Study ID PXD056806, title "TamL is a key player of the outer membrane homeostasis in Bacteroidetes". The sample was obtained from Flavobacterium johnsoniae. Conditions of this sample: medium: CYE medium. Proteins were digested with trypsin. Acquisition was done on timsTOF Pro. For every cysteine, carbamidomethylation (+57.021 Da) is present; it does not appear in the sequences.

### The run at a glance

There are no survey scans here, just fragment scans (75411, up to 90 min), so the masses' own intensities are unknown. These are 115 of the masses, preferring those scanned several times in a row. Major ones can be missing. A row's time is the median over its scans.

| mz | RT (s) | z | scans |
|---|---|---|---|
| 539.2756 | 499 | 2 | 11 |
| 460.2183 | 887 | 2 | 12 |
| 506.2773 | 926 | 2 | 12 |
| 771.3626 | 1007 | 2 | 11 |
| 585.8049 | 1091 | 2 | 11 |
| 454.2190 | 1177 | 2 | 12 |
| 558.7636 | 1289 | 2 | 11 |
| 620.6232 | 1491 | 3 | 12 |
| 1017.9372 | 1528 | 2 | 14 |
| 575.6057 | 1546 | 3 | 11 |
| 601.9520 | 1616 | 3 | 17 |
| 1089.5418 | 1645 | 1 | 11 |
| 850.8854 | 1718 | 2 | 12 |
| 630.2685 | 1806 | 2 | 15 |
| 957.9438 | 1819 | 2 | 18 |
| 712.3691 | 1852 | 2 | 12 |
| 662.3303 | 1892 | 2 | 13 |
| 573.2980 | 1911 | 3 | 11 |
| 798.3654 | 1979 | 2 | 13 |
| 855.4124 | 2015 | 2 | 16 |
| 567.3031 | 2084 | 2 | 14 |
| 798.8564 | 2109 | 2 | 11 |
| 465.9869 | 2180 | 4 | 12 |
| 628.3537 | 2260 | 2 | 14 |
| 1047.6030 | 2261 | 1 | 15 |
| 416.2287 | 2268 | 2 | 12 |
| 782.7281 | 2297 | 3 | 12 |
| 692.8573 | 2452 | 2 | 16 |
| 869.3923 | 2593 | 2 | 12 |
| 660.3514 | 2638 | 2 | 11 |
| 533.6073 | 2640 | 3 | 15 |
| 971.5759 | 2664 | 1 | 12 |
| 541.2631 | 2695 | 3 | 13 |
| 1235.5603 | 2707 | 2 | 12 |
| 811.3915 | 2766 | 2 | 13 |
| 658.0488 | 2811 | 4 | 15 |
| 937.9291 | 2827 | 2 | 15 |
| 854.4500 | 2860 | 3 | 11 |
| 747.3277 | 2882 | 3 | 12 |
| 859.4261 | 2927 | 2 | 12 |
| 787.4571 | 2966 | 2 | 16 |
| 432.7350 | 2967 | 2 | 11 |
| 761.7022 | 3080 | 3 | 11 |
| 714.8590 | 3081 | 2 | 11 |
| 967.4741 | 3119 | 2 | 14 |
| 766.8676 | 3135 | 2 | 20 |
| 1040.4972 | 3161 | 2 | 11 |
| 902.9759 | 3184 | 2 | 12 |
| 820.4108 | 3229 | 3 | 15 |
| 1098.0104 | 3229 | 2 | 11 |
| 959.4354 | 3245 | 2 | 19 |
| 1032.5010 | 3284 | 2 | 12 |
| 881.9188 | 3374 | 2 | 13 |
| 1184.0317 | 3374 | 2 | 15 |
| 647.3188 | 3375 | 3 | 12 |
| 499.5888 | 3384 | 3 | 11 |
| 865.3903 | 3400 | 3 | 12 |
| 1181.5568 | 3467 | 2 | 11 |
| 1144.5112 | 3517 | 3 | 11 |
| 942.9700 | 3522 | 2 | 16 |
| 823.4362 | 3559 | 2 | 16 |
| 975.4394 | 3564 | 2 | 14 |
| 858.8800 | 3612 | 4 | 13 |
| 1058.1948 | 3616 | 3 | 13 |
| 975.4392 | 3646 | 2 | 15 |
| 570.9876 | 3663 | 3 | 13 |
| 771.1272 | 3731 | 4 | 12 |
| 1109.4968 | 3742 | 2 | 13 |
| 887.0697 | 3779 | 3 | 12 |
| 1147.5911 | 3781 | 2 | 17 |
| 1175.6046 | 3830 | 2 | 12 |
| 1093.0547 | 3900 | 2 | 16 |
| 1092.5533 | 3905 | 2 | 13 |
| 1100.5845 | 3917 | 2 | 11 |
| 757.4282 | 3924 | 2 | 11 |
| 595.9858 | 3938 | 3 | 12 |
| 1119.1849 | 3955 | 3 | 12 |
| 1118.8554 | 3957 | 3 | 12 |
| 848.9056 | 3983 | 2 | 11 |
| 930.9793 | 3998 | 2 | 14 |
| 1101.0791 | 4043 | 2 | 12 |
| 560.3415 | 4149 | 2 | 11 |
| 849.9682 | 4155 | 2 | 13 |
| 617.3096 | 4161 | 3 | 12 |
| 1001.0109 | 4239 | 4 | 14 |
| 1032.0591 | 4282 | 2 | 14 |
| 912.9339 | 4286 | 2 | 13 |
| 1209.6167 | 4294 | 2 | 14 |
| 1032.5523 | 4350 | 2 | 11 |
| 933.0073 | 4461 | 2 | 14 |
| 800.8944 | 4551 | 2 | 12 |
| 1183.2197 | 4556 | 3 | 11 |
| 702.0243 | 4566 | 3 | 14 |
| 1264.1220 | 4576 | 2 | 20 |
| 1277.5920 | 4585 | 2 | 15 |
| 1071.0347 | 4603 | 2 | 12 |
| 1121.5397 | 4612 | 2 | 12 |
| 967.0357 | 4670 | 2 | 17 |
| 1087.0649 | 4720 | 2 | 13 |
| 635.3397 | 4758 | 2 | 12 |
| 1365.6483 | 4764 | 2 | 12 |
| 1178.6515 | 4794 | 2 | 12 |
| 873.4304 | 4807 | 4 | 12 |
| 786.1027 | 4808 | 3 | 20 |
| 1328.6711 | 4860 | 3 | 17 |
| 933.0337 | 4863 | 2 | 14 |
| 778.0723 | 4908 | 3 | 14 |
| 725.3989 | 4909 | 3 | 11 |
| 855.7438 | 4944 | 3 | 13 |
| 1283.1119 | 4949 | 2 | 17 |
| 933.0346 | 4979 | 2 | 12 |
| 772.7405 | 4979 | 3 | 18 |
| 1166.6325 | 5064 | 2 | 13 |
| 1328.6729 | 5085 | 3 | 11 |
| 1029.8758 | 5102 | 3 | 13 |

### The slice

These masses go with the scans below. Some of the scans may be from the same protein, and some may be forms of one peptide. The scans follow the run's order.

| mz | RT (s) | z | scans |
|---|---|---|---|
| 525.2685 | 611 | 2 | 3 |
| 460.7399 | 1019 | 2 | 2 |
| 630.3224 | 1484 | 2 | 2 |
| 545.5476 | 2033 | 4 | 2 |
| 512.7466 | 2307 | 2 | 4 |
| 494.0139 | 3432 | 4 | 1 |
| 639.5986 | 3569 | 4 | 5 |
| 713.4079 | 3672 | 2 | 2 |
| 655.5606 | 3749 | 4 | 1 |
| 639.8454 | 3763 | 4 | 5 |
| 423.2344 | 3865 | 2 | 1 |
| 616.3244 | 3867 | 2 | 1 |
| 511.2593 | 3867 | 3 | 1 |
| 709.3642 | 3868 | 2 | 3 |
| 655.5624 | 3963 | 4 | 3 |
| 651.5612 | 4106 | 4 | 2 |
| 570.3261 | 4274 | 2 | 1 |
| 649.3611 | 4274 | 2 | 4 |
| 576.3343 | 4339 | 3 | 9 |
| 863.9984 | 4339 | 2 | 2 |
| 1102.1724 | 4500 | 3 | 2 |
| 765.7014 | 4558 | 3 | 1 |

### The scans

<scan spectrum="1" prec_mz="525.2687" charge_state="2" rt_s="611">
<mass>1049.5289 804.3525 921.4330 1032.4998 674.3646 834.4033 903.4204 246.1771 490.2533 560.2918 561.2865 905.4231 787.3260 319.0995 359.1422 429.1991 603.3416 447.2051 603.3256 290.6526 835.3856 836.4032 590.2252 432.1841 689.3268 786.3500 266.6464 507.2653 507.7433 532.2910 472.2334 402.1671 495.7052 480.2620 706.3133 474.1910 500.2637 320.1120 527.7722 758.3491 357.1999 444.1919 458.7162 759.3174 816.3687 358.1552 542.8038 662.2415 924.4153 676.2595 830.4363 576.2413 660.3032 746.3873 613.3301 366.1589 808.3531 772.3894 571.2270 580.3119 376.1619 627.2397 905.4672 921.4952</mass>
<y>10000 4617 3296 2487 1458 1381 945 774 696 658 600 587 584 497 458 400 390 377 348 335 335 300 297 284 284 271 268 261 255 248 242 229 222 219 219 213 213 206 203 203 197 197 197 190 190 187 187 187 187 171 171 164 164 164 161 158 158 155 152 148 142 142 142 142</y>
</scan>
Assigned peaks: 246.18: y2; 490.25: y4; 603.34: y5; 674.36: y6; 834.40: y7; 921.43: y8; 376.16: b3; 447.21: b4; 560.29: b5; 689.33: b6; 804.35: b7; 903.42: b8; 472.23: y4-H2O; 358.16: b3-H2O; 359.14: b3-NH3; 429.20: b4-H2O; 786.35: b7-H2O; 787.33: b7-NH3; 532.29: a5; 1049.53: precursor
Call: KSCAIEDVK - 99%
From: Metallophosphoesterase (Fjoh_4929, A5FA43)

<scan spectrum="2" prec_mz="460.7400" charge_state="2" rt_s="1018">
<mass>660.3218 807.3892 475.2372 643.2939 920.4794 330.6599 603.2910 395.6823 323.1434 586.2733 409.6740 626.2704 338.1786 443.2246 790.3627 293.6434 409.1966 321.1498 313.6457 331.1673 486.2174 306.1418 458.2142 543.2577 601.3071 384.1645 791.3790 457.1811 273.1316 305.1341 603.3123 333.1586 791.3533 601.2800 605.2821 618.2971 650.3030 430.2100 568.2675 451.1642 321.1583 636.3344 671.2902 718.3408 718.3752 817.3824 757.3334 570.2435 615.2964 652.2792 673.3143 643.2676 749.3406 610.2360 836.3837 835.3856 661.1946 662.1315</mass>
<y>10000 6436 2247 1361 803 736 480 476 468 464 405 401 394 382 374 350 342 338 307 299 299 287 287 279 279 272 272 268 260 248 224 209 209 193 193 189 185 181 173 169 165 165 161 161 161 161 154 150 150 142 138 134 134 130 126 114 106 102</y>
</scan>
Assigned peaks: 338.18: y2; 475.24: y3; 603.29: y4; 660.32: y5; 330.66: y5++; 807.39: y6; 321.16: y2-NH3; 458.21: y3-NH3; 586.27: y4-NH3; 293.64: y4-NH3++; 643.29: y5-NH3; 790.36: y6-NH3; 395.68: y6-NH3++; 323.14: GQH internal
Call: LFGQHYR - 99%
From: Metallophosphoesterase (Fjoh_4929, A5FA43)

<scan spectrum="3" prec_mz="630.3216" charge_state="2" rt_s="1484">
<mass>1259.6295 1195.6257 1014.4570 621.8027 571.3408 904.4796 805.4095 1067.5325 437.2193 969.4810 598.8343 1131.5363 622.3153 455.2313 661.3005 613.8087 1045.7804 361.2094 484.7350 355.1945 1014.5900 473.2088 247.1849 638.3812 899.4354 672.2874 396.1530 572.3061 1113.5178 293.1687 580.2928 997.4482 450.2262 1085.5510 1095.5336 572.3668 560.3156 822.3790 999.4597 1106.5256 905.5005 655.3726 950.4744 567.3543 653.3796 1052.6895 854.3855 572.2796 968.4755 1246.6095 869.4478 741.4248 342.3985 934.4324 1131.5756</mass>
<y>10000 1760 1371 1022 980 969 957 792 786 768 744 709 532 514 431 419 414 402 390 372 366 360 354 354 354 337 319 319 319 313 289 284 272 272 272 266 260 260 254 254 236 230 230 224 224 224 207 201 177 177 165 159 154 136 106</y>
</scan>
Assigned peaks: 361.21: y3; 571.34: y5; 805.41: y7; 968.48: y8; 484.74: y8++; 1131.54: y9; 455.23: b3; 899.44: b7; 450.23: b7++; 1014.46: b8; 1113.52: b9; 904.48: y8-CH4SO; 950.47: y8-H2O; 1067.53: y9-CH4SO; 437.22: b3-H2O; 997.45: b8-NH3; 1095.53: b9-H2O; 621.80: precursor-NH3++; 1259.63: precursor; 473.21: M(ox)PID internal
Call: KYYSM(ox)PIDVK - 99%
From: Metallophosphoesterase (Fjoh_4929, A5FA43)

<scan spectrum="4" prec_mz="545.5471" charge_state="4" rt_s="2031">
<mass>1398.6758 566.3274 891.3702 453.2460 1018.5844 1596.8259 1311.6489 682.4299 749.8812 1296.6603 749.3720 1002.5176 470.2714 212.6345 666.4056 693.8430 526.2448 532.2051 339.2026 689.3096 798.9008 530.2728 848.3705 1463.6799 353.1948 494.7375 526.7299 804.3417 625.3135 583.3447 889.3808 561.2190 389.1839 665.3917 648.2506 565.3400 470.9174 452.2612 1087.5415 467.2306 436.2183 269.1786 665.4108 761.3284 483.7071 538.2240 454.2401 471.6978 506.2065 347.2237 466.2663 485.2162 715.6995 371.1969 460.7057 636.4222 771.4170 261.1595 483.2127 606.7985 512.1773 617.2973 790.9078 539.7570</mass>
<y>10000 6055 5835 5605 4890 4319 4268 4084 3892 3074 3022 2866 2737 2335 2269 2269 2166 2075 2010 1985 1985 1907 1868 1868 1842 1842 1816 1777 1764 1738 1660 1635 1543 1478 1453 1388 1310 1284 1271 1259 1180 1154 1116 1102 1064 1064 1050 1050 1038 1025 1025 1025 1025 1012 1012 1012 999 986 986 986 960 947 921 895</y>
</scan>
Assigned peaks: 347.22: y3; 1002.52: y8; 1311.65: y11; 1398.68: y12; 749.37: y13++; 1596.83: y14; 798.90: y14++; 371.20: b3; 470.27: b4; 583.34: b5; 682.43: b6; 771.42: b14++; 353.19: b3-H2O; 452.26: b4-H2O; 453.25: b4-NH3; 565.34: b5-H2O; 566.33: b5-NH3; 665.39: b6-NH3; 1296.66: b12-H2O
Call: QKNVIVVSGHDHNLQYISK - 99%
From: Metallophosphoesterase (Fjoh_4929, A5FA43)

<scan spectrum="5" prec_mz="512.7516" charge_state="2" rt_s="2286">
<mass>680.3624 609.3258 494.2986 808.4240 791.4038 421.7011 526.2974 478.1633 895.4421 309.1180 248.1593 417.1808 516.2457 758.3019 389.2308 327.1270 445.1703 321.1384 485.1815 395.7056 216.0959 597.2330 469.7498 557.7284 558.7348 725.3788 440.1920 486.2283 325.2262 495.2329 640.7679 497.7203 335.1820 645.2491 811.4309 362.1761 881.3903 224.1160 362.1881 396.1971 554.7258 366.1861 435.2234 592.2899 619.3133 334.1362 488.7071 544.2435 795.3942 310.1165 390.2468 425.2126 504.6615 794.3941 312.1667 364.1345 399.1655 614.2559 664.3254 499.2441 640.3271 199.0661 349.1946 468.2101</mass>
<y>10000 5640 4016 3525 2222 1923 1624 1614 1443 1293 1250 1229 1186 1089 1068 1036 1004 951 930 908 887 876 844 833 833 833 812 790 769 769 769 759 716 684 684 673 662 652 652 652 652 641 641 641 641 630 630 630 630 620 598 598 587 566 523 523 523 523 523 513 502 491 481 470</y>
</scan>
Assigned peaks: 248.16: y2; 494.30: y4; 609.33: y5; 680.36: y6; 808.42: y7; 791.40: y7-NH3; 395.71: y7-H2O++; 396.20: y7-NH3++; 327.13: b3-H2O
Call: ESQADFVTK - 99%
From: Metallophosphoesterase (Fjoh_4929, A5FA43)

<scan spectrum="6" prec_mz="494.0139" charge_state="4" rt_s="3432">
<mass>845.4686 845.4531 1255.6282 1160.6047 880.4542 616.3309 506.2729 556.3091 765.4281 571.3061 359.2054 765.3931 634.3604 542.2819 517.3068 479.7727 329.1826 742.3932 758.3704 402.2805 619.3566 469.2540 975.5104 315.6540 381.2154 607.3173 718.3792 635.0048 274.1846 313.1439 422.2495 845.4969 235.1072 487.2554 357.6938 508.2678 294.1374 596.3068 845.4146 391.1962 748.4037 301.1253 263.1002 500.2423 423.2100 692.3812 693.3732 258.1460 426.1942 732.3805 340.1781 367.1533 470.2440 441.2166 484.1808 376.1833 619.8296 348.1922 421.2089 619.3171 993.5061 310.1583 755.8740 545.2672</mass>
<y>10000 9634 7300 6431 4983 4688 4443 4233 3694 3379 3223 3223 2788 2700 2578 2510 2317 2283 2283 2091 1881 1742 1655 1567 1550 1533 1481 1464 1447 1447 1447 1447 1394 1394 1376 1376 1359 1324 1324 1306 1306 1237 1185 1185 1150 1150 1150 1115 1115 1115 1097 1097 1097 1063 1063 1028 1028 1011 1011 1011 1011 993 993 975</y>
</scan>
Assigned peaks: 359.21: y3; 506.27: y4; 634.36: y5; 748.40: y6; 845.47: y7; 479.77: y8++; 1160.60: y10; 616.33: y11++; 329.18: b3; 556.31: b5; 742.39: b6; 571.31: b15+++; 607.32: y11-H2O++
Call: AKEINWASDIPNKFPSR - 99%
From: Metallophosphoesterase (Fjoh_4929, A5FA43)
Apparently also in the isolation window: VKDFLDFTDKVR, 3+, precursor 494.94. Ions: 402.28: y3; 517.31: y4; 718.38: b6; 765.43: y6; 880.45: y7; 1255.63: y10

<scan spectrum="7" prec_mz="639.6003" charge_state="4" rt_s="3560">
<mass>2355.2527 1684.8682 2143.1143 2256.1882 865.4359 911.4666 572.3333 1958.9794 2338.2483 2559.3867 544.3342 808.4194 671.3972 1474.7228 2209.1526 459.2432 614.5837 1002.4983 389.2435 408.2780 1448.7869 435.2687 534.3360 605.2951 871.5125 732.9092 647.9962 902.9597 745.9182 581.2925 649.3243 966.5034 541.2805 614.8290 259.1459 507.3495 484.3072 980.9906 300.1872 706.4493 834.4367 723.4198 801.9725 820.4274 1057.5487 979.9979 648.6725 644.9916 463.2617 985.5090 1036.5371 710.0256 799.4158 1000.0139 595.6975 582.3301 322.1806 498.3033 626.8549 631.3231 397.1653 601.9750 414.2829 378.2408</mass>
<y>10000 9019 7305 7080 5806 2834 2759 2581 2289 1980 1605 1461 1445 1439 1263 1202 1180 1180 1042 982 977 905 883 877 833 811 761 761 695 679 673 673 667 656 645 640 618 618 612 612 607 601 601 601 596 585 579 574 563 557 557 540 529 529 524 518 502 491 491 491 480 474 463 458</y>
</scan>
Assigned peaks: 389.24: y3; 808.42: y7; 865.44: y8; 1002.50: y9; 1474.72: y14; 1684.87: y16; 911.47: y17++; 1958.98: y18; 980.00: y18++; 1036.54: y19++; 2143.11: y20; 2256.19: y21; 2355.25: y22; 300.19: b3; 484.31: b5; 871.51: b8; 459.24: y4-NH3; 902.96: y17-NH3++; 2338.25: y22-NH3; 435.27: LAIH internal
Call: TVVLAIHHPLLSNGTHGGQFSLEK - 99%
From: Metallophosphoesterase (Fjoh_4929, A5FA43)

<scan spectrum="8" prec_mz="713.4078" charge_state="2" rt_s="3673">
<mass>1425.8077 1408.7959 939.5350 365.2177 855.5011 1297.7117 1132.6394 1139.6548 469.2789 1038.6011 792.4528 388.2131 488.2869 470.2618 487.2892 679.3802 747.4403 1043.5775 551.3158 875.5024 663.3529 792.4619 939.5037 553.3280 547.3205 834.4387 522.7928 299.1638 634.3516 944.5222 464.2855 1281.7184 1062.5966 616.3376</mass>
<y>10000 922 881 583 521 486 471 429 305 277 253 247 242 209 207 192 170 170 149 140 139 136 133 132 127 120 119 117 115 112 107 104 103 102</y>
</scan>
Assigned peaks: 365.22: y3; 464.29: y4; 551.32: y5; 679.38: y6; 792.46: y7; 939.54: y8; 470.26: y8++; 1038.60: y9; 1139.65: y10; 1297.71: y12; 388.21: b4; 487.29: b5; 634.35: b6; 747.44: b7; 875.50: b8; 1132.64: b11; 469.28: b5-H2O; 616.34: b6-H2O; 944.52: b9-H2O; 1043.58: b10-H2O; 522.79: b10-NH3++; 1425.81: precursor; 488.29: VFLQ internal
Call: KSATVFLQSVAFK - 99%
From: Metallophosphoesterase (Fjoh_4929, A5FA43)

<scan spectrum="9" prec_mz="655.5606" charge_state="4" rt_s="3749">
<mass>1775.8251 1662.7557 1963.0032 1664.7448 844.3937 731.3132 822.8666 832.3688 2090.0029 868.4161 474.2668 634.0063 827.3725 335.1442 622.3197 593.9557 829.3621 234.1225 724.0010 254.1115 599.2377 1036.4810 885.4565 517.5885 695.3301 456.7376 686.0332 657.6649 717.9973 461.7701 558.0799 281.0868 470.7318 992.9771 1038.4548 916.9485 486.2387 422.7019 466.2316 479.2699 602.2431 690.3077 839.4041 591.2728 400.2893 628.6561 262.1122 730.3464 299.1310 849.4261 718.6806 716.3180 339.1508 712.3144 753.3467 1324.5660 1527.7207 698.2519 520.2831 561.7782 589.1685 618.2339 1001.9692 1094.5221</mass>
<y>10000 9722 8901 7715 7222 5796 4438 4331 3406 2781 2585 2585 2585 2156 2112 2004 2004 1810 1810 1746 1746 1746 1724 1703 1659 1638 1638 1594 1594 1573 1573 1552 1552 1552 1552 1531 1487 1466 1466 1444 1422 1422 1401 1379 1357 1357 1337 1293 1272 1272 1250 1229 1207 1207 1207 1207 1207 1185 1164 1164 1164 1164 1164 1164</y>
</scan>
Assigned peaks: 695.33: y11++; 1662.76: y14; 1775.83: y15; 1001.97: y17++; 2090.00: y18; 731.31: b7; 844.39: b8; 822.87: y14-H2O++; 992.98: y17-H2O++; 1036.48: y18-H2O++; 827.37: b8-NH3; 234.12: a2
Call: NFGNPSNIIGTDDMM(ox)LNLHKDEK - 50%; NFGNPSNIIGTDDM(ox)MLNLHKDEK - 35%
The site of the modification is ambiguous.
From: Metallophosphoesterase (Fjoh_4929, A5FA43)

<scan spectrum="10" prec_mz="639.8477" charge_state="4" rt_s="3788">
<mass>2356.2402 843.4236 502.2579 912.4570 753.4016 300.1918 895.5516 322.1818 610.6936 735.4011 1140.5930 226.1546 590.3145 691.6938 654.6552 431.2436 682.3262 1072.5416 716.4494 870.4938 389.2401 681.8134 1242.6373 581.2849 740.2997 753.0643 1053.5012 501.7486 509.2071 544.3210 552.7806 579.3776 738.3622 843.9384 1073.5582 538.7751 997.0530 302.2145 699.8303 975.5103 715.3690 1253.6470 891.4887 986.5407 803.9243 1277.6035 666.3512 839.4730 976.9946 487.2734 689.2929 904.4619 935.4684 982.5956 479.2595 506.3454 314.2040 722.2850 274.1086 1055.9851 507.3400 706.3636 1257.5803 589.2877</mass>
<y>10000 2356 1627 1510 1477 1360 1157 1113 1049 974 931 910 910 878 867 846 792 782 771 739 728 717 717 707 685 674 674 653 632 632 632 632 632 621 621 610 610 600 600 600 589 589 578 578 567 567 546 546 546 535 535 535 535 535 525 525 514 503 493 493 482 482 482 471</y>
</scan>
Against scan 7, the neutral mass is about 0.99 Da heavier. The peaks in common include that scan's b3 and y3. Shifted by that mass: scan 7's y22 to 2356.24.
Assigned peaks: 389.24: y3; 501.75: y9++; 681.81: y13++; 738.36: y14++; 843.42: y16++; 691.69: y19+++; 1072.54: y20++; 715.37: y20+++; 753.06: y21+++; 2356.24: y22; 300.19: b3; 1257.58: y12-H2O; 579.38: b6-H2O; 716.45: b7-H2O; 753.40: y21+++ 13C
Call: TVVLAIHHPLLSN(deam)GTHGGQFSLEK - 70%; TVVLAIHHPLLSNGTHGGQ(deam)FSLEK - 15%
The site of the modification is ambiguous.
From: Metallophosphoesterase (Fjoh_4929, A5FA43)

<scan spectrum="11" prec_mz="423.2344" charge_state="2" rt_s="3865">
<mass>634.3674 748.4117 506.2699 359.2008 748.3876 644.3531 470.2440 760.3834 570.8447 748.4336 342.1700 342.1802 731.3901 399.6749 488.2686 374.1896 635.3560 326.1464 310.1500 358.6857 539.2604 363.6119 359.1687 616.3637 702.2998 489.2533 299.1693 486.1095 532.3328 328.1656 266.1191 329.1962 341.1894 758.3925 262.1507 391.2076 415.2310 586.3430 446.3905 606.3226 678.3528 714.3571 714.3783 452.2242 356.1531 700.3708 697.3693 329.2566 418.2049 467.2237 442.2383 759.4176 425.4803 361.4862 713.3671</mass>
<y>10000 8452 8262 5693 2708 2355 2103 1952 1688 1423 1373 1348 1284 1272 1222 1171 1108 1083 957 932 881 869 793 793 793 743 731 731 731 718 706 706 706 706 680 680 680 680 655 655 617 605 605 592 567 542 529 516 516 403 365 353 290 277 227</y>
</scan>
Relative to scan 6, this peptide measures about 1127.57 Da lighter. Recurring here: that scan's y3, y4, y5 and y6.
Assigned peaks: 262.15: y2; 359.20: y3; 506.27: y4; 634.37: y5; 748.41: y6; 341.19: y3-H2O; 342.18: y3-NH3; 488.27: y4-H2O; 489.25: y4-NH3; 616.36: y5-H2O; 731.39: y6-NH3; 470.24: b4-NH3
Call: PNKFPSR - 99%
From: Metallophosphoesterase (Fjoh_4929, A5FA43)

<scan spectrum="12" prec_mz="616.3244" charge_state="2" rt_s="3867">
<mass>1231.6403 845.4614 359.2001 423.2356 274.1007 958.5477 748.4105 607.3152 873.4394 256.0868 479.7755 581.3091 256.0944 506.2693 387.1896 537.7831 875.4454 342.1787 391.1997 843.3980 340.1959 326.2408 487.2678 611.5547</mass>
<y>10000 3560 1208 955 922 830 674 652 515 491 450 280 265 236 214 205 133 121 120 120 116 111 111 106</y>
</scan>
Relative to scan 11, the neutral mass is about 386.18 Da heavier. Shared peaks include scan 11's y3, y4 and y6.
Assigned peaks: 359.20: y3; 506.27: y4; 748.41: y6; 845.46: y7; 423.24: y7++; 958.55: y8; 479.78: y8++; 274.10: b3; 387.19: b4; 873.44: b8; 342.18: y3-NH3; 256.09: b3-H2O; 607.32: precursor-H2O++; 1231.64: precursor; 340.20: PNK internal; 487.27: PNKF internal
Call: ASDIPNKFPSR - 99%
From: Metallophosphoesterase (Fjoh_4929, A5FA43)

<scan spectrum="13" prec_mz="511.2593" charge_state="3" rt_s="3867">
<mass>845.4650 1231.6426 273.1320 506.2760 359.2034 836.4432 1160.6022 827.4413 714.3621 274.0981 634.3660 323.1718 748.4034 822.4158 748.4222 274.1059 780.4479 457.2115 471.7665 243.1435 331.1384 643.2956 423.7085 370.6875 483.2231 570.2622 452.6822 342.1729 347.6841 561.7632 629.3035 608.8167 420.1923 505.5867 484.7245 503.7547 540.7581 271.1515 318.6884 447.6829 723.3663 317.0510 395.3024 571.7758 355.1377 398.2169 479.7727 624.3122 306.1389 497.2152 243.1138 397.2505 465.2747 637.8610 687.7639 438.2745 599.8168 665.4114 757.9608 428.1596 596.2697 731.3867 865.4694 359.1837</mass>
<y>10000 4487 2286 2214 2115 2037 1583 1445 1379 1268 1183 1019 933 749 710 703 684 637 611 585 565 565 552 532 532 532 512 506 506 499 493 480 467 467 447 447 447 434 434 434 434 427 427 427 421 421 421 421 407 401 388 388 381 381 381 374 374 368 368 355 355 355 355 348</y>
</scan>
Against scan 12, this peptide measures about 300.12 Da heavier. The peaks in common include scan 12's y3, y4, y6, y7 and y8++.
Assigned peaks: 359.20: y3; 506.28: y4; 634.37: y5; 748.40: y6; 845.47: y7; 479.77: y8++; 1160.60: y10; 1231.64: y11; 342.17: y3-NH3; 731.39: y6-NH3; 827.44: y7-H2O; 355.14: b3-NH3; 273.13: a2; 505.59: precursor-NH3+++; 243.14: NK internal
Call: NWASDIPNKFPSR - 99%
From: Metallophosphoesterase (Fjoh_4929, A5FA43)

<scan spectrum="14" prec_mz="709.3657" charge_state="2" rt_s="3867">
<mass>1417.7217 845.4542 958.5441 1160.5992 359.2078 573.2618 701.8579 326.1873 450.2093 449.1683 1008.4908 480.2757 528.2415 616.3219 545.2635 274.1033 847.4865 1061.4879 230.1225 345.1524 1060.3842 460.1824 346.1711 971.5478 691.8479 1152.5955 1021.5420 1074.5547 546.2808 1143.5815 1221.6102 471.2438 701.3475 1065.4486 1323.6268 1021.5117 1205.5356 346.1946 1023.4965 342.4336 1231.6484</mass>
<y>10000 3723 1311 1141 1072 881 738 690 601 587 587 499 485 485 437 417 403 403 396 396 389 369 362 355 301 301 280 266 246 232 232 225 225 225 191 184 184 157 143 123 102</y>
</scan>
Against scan 13, this peptide measures about 114.04 Da lighter. Shared peaks include that scan's y3, y7, y10 and y11.
Assigned peaks: 359.21: y3; 845.45: y7; 958.54: y8; 1160.60: y10; 1231.65: y11; 616.32: y11++; 345.15: b3; 460.18: b4; 573.26: b5; 1143.58: y10-NH3; 1417.72: precursor; 274.10: ASD internal
Call: WASDIPNKFPSR - 99%
From: Metallophosphoesterase (Fjoh_4929, A5FA43)

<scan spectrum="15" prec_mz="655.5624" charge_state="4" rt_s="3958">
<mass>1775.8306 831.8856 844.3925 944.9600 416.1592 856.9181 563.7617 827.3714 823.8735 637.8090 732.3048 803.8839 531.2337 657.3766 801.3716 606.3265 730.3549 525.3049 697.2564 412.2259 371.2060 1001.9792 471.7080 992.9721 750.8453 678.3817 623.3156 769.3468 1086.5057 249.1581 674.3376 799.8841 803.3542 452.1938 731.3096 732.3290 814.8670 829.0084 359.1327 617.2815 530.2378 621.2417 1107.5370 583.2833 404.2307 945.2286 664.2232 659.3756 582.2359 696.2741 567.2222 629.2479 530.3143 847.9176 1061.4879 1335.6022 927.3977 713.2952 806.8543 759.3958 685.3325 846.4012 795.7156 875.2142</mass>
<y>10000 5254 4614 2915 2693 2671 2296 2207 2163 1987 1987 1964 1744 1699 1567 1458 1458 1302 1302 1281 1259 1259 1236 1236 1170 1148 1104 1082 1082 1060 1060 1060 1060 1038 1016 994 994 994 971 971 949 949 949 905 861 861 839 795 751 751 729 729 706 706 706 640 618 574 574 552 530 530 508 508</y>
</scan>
Assigned peaks: 637.81: y10++; 831.89: y14++; 1775.83: y15; 944.96: y16++; 1001.98: y17++; 530.24: b5; 731.31: b7; 844.39: b8; 992.97: y17-H2O++; 416.16: b4-NH3; 713.30: b7-H2O; 827.37: b8-NH3; 525.30: PSNII internal
Call: NFGNPSNIIGTDDMM(ox)LNLHKDEK - 60%; NFGNPSNIIGTDDM(ox)MLNLHKDEK - 30%
The site of the modification is ambiguous.
From: Metallophosphoesterase (Fjoh_4929, A5FA43)

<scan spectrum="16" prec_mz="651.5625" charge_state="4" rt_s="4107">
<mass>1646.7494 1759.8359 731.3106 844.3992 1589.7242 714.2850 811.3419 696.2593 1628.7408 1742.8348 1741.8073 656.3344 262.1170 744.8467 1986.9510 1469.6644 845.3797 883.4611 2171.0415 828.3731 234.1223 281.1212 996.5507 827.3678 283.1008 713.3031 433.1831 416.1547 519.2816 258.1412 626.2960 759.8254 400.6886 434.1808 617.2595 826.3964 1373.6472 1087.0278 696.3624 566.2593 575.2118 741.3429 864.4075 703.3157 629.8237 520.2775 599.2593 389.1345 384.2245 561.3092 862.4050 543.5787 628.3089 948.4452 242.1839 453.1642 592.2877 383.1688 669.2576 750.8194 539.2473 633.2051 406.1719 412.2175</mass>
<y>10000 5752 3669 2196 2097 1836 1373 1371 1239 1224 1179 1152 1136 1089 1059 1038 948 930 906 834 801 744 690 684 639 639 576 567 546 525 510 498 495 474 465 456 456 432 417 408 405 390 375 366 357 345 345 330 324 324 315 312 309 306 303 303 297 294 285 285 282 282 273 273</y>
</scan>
Assigned peaks: 519.28: y4; 656.33: y5; 883.46: y7; 996.55: y8; 629.82: y10++; 1373.65: y11; 744.85: y12++; 1589.72: y13; 1646.75: y14; 1759.84: y15; 1986.95: y17; 2171.04: y19; 262.12: b2; 433.18: b4; 617.26: b6; 731.31: b7; 844.40: b8; 258.14: y2-H2O; 1628.74: y14-H2O; 1741.81: y15-H2O; 1742.83: y15-NH3; 416.15: b4-NH3; 599.26: b6-H2O; 713.30: b7-H2O; 714.29: b7-NH3; 826.40: b8-H2O; 827.37: b8-NH3; 234.12: a2; 703.32: a7; 412.22: PSNI internal
Call: NFGNPSNIIGTDDMMLNLHKDEK - 99%
From: Metallophosphoesterase (Fjoh_4929, A5FA43)

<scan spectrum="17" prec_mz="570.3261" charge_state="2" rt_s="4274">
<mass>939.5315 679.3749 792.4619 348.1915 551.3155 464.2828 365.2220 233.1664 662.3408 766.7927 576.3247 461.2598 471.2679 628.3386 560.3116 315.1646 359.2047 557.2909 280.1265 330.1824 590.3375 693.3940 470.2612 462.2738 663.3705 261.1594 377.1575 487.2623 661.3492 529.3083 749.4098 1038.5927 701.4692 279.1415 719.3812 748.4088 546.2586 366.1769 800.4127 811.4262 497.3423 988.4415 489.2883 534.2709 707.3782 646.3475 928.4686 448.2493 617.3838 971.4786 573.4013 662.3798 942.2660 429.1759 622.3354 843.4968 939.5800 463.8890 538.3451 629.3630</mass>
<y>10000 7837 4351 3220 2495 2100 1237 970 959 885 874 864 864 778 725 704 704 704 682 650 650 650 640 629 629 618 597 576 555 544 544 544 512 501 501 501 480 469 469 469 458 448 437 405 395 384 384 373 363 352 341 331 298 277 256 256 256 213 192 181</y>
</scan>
Compared with scan 8, the neutral mass is about 286.16 Da lighter. The peaks in common include that scan's y3, y4, y5, y6, y7, y8, y8++ and y9. Moved by the same mass: that scan's b6 to 348.19 (b3 here).
Assigned peaks: 365.22: y3; 464.28: y4; 551.32: y5; 679.37: y6; 792.46: y7; 939.53: y8; 470.26: y8++; 1038.59: y9; 348.19: b3; 662.34: y6-NH3; 461.26: y8-H2O++; 330.18: b3-H2O; 233.17: FL-CO internal; 261.16: FL internal; 315.16: QSV internal
Call: TVFLQSVAFK - 99%
From: Metallophosphoesterase (Fjoh_4929, A5FA43)

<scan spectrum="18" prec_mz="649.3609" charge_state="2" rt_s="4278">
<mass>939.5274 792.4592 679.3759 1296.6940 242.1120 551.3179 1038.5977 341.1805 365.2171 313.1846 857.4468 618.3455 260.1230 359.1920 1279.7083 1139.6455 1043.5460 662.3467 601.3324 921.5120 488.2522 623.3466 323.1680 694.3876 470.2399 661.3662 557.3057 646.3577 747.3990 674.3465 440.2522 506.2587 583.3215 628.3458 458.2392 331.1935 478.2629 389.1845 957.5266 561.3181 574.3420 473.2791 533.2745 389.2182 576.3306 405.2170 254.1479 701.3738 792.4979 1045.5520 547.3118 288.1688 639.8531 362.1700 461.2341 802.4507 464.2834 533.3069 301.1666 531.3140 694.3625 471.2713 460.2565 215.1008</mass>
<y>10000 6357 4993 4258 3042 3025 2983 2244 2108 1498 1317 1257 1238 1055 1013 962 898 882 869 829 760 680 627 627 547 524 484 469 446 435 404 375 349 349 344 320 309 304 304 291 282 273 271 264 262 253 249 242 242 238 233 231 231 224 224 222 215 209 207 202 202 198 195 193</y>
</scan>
Compared with scan 8, this peptide measures about 128.09 Da lighter. The peaks in common include scan 8's y3, y4, y5, y6, y7, y8, y9 and y10. Moved by the same mass: scan 8's b4 to 260.12 (b3 here), b5 to 359.19 (b4 here), b6 to 506.26 (b5 here), b8 to 747.40 (b7 here).
Assigned peaks: 365.22: y3; 464.28: y4; 551.32: y5; 679.38: y6; 792.46: y7; 939.53: y8; 1038.60: y9; 1139.65: y10; 260.12: b3; 359.19: b4; 506.26: b5; 747.40: b7; 533.31: y5-H2O; 661.37: y6-H2O; 662.35: y6-NH3; 921.51: y8-H2O; 561.32: y10-H2O++; 242.11: b3-H2O; 341.18: b4-H2O; 488.25: b5-H2O; 601.33: b6-H2O; 478.26: a5; 389.22: FLQ internal
Call: SATVFLQSVAFK - 99%
From: Metallophosphoesterase (Fjoh_4929, A5FA43)

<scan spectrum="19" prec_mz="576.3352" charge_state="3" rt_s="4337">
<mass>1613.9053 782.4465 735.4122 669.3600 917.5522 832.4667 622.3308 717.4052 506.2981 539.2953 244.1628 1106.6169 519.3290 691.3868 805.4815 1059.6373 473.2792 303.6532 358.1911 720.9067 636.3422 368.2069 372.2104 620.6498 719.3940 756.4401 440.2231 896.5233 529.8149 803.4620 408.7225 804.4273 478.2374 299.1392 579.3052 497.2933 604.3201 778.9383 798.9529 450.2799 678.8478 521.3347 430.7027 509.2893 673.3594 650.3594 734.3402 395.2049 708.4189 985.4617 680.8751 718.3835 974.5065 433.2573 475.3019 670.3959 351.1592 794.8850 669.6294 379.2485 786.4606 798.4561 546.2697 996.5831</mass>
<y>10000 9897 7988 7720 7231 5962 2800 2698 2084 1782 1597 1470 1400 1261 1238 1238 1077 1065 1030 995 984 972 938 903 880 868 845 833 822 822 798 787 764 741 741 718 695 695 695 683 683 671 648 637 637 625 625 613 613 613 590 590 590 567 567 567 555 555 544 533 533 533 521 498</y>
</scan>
Assigned peaks: 244.16: y2; 506.30: y4; 669.36: y5; 782.45: y6; 1106.62: y9; 778.94: y13++; 1613.91: y14; 735.41: b7; 368.21: b7++; 832.47: b8; 473.28: b9++; 529.81: b10++; 720.91: y12-NH3++; 798.46: y14-H2O++; 798.95: y14-NH3++; 717.41: b7-H2O; 718.38: b7-NH3
Call: IGVLHTNPILYYVPK - 99%
From: Metallophosphoesterase (Fjoh_4929, A5FA43)

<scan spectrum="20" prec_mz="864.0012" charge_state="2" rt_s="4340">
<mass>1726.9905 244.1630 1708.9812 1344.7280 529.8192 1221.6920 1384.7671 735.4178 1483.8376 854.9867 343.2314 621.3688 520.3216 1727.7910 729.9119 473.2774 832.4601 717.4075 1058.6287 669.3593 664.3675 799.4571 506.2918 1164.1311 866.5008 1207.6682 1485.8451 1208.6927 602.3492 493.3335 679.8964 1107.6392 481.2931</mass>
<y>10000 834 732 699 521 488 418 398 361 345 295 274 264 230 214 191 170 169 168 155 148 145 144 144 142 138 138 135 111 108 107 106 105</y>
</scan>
The same neutral mass as scan 19, at another charge and at about the same time. The peaks in common include scan 19's b7, b8, b9++, b10++, y2, y4 and y5.
Assigned peaks: 244.16: y2; 343.23: y3; 506.29: y4; 669.36: y5; 1207.67: y10; 1344.73: y11; 520.32: b5; 621.37: b6; 735.42: b7; 832.46: b8; 473.28: b9++; 1058.63: b10; 529.82: b10++; 1221.69: b11; 1384.77: b12; 1483.84: b13; 717.41: b7-H2O; 602.35: b11-H2O++; 854.99: precursor-H2O++; 1726.99: precursor
Call: IGVLHTNPILYYVPK - 99%
From: Metallophosphoesterase (Fjoh_4929, A5FA43)

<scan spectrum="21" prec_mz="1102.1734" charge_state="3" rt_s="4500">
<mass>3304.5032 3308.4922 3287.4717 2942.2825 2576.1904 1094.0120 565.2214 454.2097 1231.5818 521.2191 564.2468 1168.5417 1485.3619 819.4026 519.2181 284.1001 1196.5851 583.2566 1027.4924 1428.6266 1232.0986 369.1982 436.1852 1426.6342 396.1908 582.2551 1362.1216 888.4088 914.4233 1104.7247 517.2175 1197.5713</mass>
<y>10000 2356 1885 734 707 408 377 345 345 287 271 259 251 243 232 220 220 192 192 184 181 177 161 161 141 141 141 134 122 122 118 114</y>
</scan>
Assigned peaks: 1094.01: y19++; 1231.58: y22++; 2576.19: y23; 1362.12: y24++; 1426.63: y25++; 396.19: b4; 582.26: b6; 436.19: b5-NH3; 564.25: b6-H2O; 565.22: b6-NH3; 1428.63: b26-NH3++; 3304.50: precursor
Call: (pyro)-QNGLGEFNAGFGDQLYMVEERPADNHLDGK - 60%
From: Metallophosphoesterase (Fjoh_4929, A5FA43), if the peptide is right

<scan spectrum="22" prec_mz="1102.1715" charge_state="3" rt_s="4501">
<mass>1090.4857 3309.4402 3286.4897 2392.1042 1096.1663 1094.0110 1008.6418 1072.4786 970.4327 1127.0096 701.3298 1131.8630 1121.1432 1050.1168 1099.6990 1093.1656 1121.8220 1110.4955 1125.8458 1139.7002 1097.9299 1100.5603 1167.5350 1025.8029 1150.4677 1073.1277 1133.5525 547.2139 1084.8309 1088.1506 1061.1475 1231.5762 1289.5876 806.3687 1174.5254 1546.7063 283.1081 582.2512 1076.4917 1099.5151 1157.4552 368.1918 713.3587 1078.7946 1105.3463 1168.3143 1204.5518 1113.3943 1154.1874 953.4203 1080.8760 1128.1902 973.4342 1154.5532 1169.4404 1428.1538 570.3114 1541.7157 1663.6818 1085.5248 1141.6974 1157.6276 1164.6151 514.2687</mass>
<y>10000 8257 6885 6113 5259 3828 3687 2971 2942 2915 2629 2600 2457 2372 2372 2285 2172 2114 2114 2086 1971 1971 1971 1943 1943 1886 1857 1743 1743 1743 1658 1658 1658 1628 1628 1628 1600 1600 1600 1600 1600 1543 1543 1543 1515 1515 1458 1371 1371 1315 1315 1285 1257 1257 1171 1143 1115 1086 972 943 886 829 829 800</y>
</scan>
Assigned peaks: 1094.01: y19++; 1167.54: y20++; 1231.58: y22++; 582.25: b6; 953.42: b10-H2O; 1096.17: precursor-H2O+++
Call: (pyro)-QNGLGEFNAGFGDQLYMVEERPADNHLDGK - 60%
From: Metallophosphoesterase (Fjoh_4929, A5FA43), if the peptide is right

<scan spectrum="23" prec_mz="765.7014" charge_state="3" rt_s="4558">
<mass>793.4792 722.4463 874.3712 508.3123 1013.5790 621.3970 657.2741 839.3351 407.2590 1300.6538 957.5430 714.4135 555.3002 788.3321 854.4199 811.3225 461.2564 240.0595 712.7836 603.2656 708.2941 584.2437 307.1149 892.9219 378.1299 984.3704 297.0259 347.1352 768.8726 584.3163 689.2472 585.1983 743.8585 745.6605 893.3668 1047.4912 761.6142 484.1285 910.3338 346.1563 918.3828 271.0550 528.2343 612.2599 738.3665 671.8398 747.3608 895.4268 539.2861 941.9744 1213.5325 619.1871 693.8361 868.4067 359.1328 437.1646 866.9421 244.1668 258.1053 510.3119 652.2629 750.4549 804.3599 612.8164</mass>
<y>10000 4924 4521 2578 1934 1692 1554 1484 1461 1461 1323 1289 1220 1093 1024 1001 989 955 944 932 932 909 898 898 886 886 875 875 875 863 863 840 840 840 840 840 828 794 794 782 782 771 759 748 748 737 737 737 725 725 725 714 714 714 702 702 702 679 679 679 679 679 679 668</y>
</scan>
Assigned peaks: 407.26: y3; 508.31: y4; 621.40: y5; 722.45: y6; 793.48: y7; 1013.58: y9; 657.27: b6; 804.36: b7; 555.30: y10-H2O++; 584.32: y11-NH3++; 612.82: y12-NH3++; 868.41: y16-H2O++; 1047.49: y19-NH3++; 874.37: b8-NH3
Call: AINENDFSYGGNGYATLTLFK - 90%
From: Metallophosphoesterase (Fjoh_4929, A5FA43)

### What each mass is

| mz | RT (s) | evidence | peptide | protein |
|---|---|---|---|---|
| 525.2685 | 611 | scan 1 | KSCAIEDVK | Metallophosphoesterase (A5FA43) |
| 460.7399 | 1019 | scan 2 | LFGQHYR | Metallophosphoesterase (A5FA43) |
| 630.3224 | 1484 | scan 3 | KYYSM(ox)PIDVK | Metallophosphoesterase (A5FA43) |
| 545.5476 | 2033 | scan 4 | QKNVIVVSGHDHNLQYISK | Metallophosphoesterase (A5FA43) |
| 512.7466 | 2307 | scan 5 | ESQADFVTK | Metallophosphoesterase (A5FA43) |
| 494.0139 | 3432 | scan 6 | AKEINWASDIPNKFPSR | Metallophosphoesterase (A5FA43) |
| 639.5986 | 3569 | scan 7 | TVVLAIHHPLLSNGTHGGQFSLEK | Metallophosphoesterase (A5FA43) |
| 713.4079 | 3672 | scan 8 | KSATVFLQSVAFK | Metallophosphoesterase (A5FA43) |
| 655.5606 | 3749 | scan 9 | NFGNPSNIIGTDDMM(ox)LNLHKDEK (site uncertain) | Metallophosphoesterase (A5FA43) |
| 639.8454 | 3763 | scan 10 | TVVLAIHHPLLSN(deam)GTHGGQFSLEK (site uncertain) | Metallophosphoesterase (A5FA43) |
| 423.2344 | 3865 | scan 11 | PNKFPSR | Metallophosphoesterase (A5FA43) |
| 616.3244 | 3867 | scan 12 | ASDIPNKFPSR | Metallophosphoesterase (A5FA43) |
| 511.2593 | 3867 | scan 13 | NWASDIPNKFPSR | Metallophosphoesterase (A5FA43) |
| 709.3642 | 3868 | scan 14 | WASDIPNKFPSR | Metallophosphoesterase (A5FA43) |
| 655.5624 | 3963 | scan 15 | NFGNPSNIIGTDDMM(ox)LNLHKDEK (site uncertain) | Metallophosphoesterase (A5FA43) |
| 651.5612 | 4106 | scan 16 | NFGNPSNIIGTDDMMLNLHKDEK | Metallophosphoesterase (A5FA43) |
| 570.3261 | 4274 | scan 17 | TVFLQSVAFK | Metallophosphoesterase (A5FA43) |
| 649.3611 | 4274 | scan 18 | SATVFLQSVAFK | Metallophosphoesterase (A5FA43) |
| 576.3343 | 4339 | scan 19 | IGVLHTNPILYYVPK | Metallophosphoesterase (A5FA43) |
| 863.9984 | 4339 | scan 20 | IGVLHTNPILYYVPK | Metallophosphoesterase (A5FA43) |
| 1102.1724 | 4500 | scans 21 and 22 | (pyro)-QNGLGEFNAGFGDQLYMVEERPADNHLDGK (uncertain) | Metallophosphoesterase (A5FA43), if the peptide is right |
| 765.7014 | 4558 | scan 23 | AINENDFSYGGNGYATLTLFK | Metallophosphoesterase (A5FA43) |

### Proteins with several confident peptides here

- Scans 1, 2, 3, 4, 5, 6, 7, 8, 9, 10, 11, 12, 13, 14, 15, 16, 17, 18, 19, 20 and 23: 17 peptides of Metallophosphoesterase (Fjoh_4929, A5FA43). These scans cover residues 151-159, 171-179, 231-254, 305-323, 342-362, 389-405, 425-441, 483-495, 534-548 and 579-601 of its 1243 residues. Scans 21 and 22 may belong here too.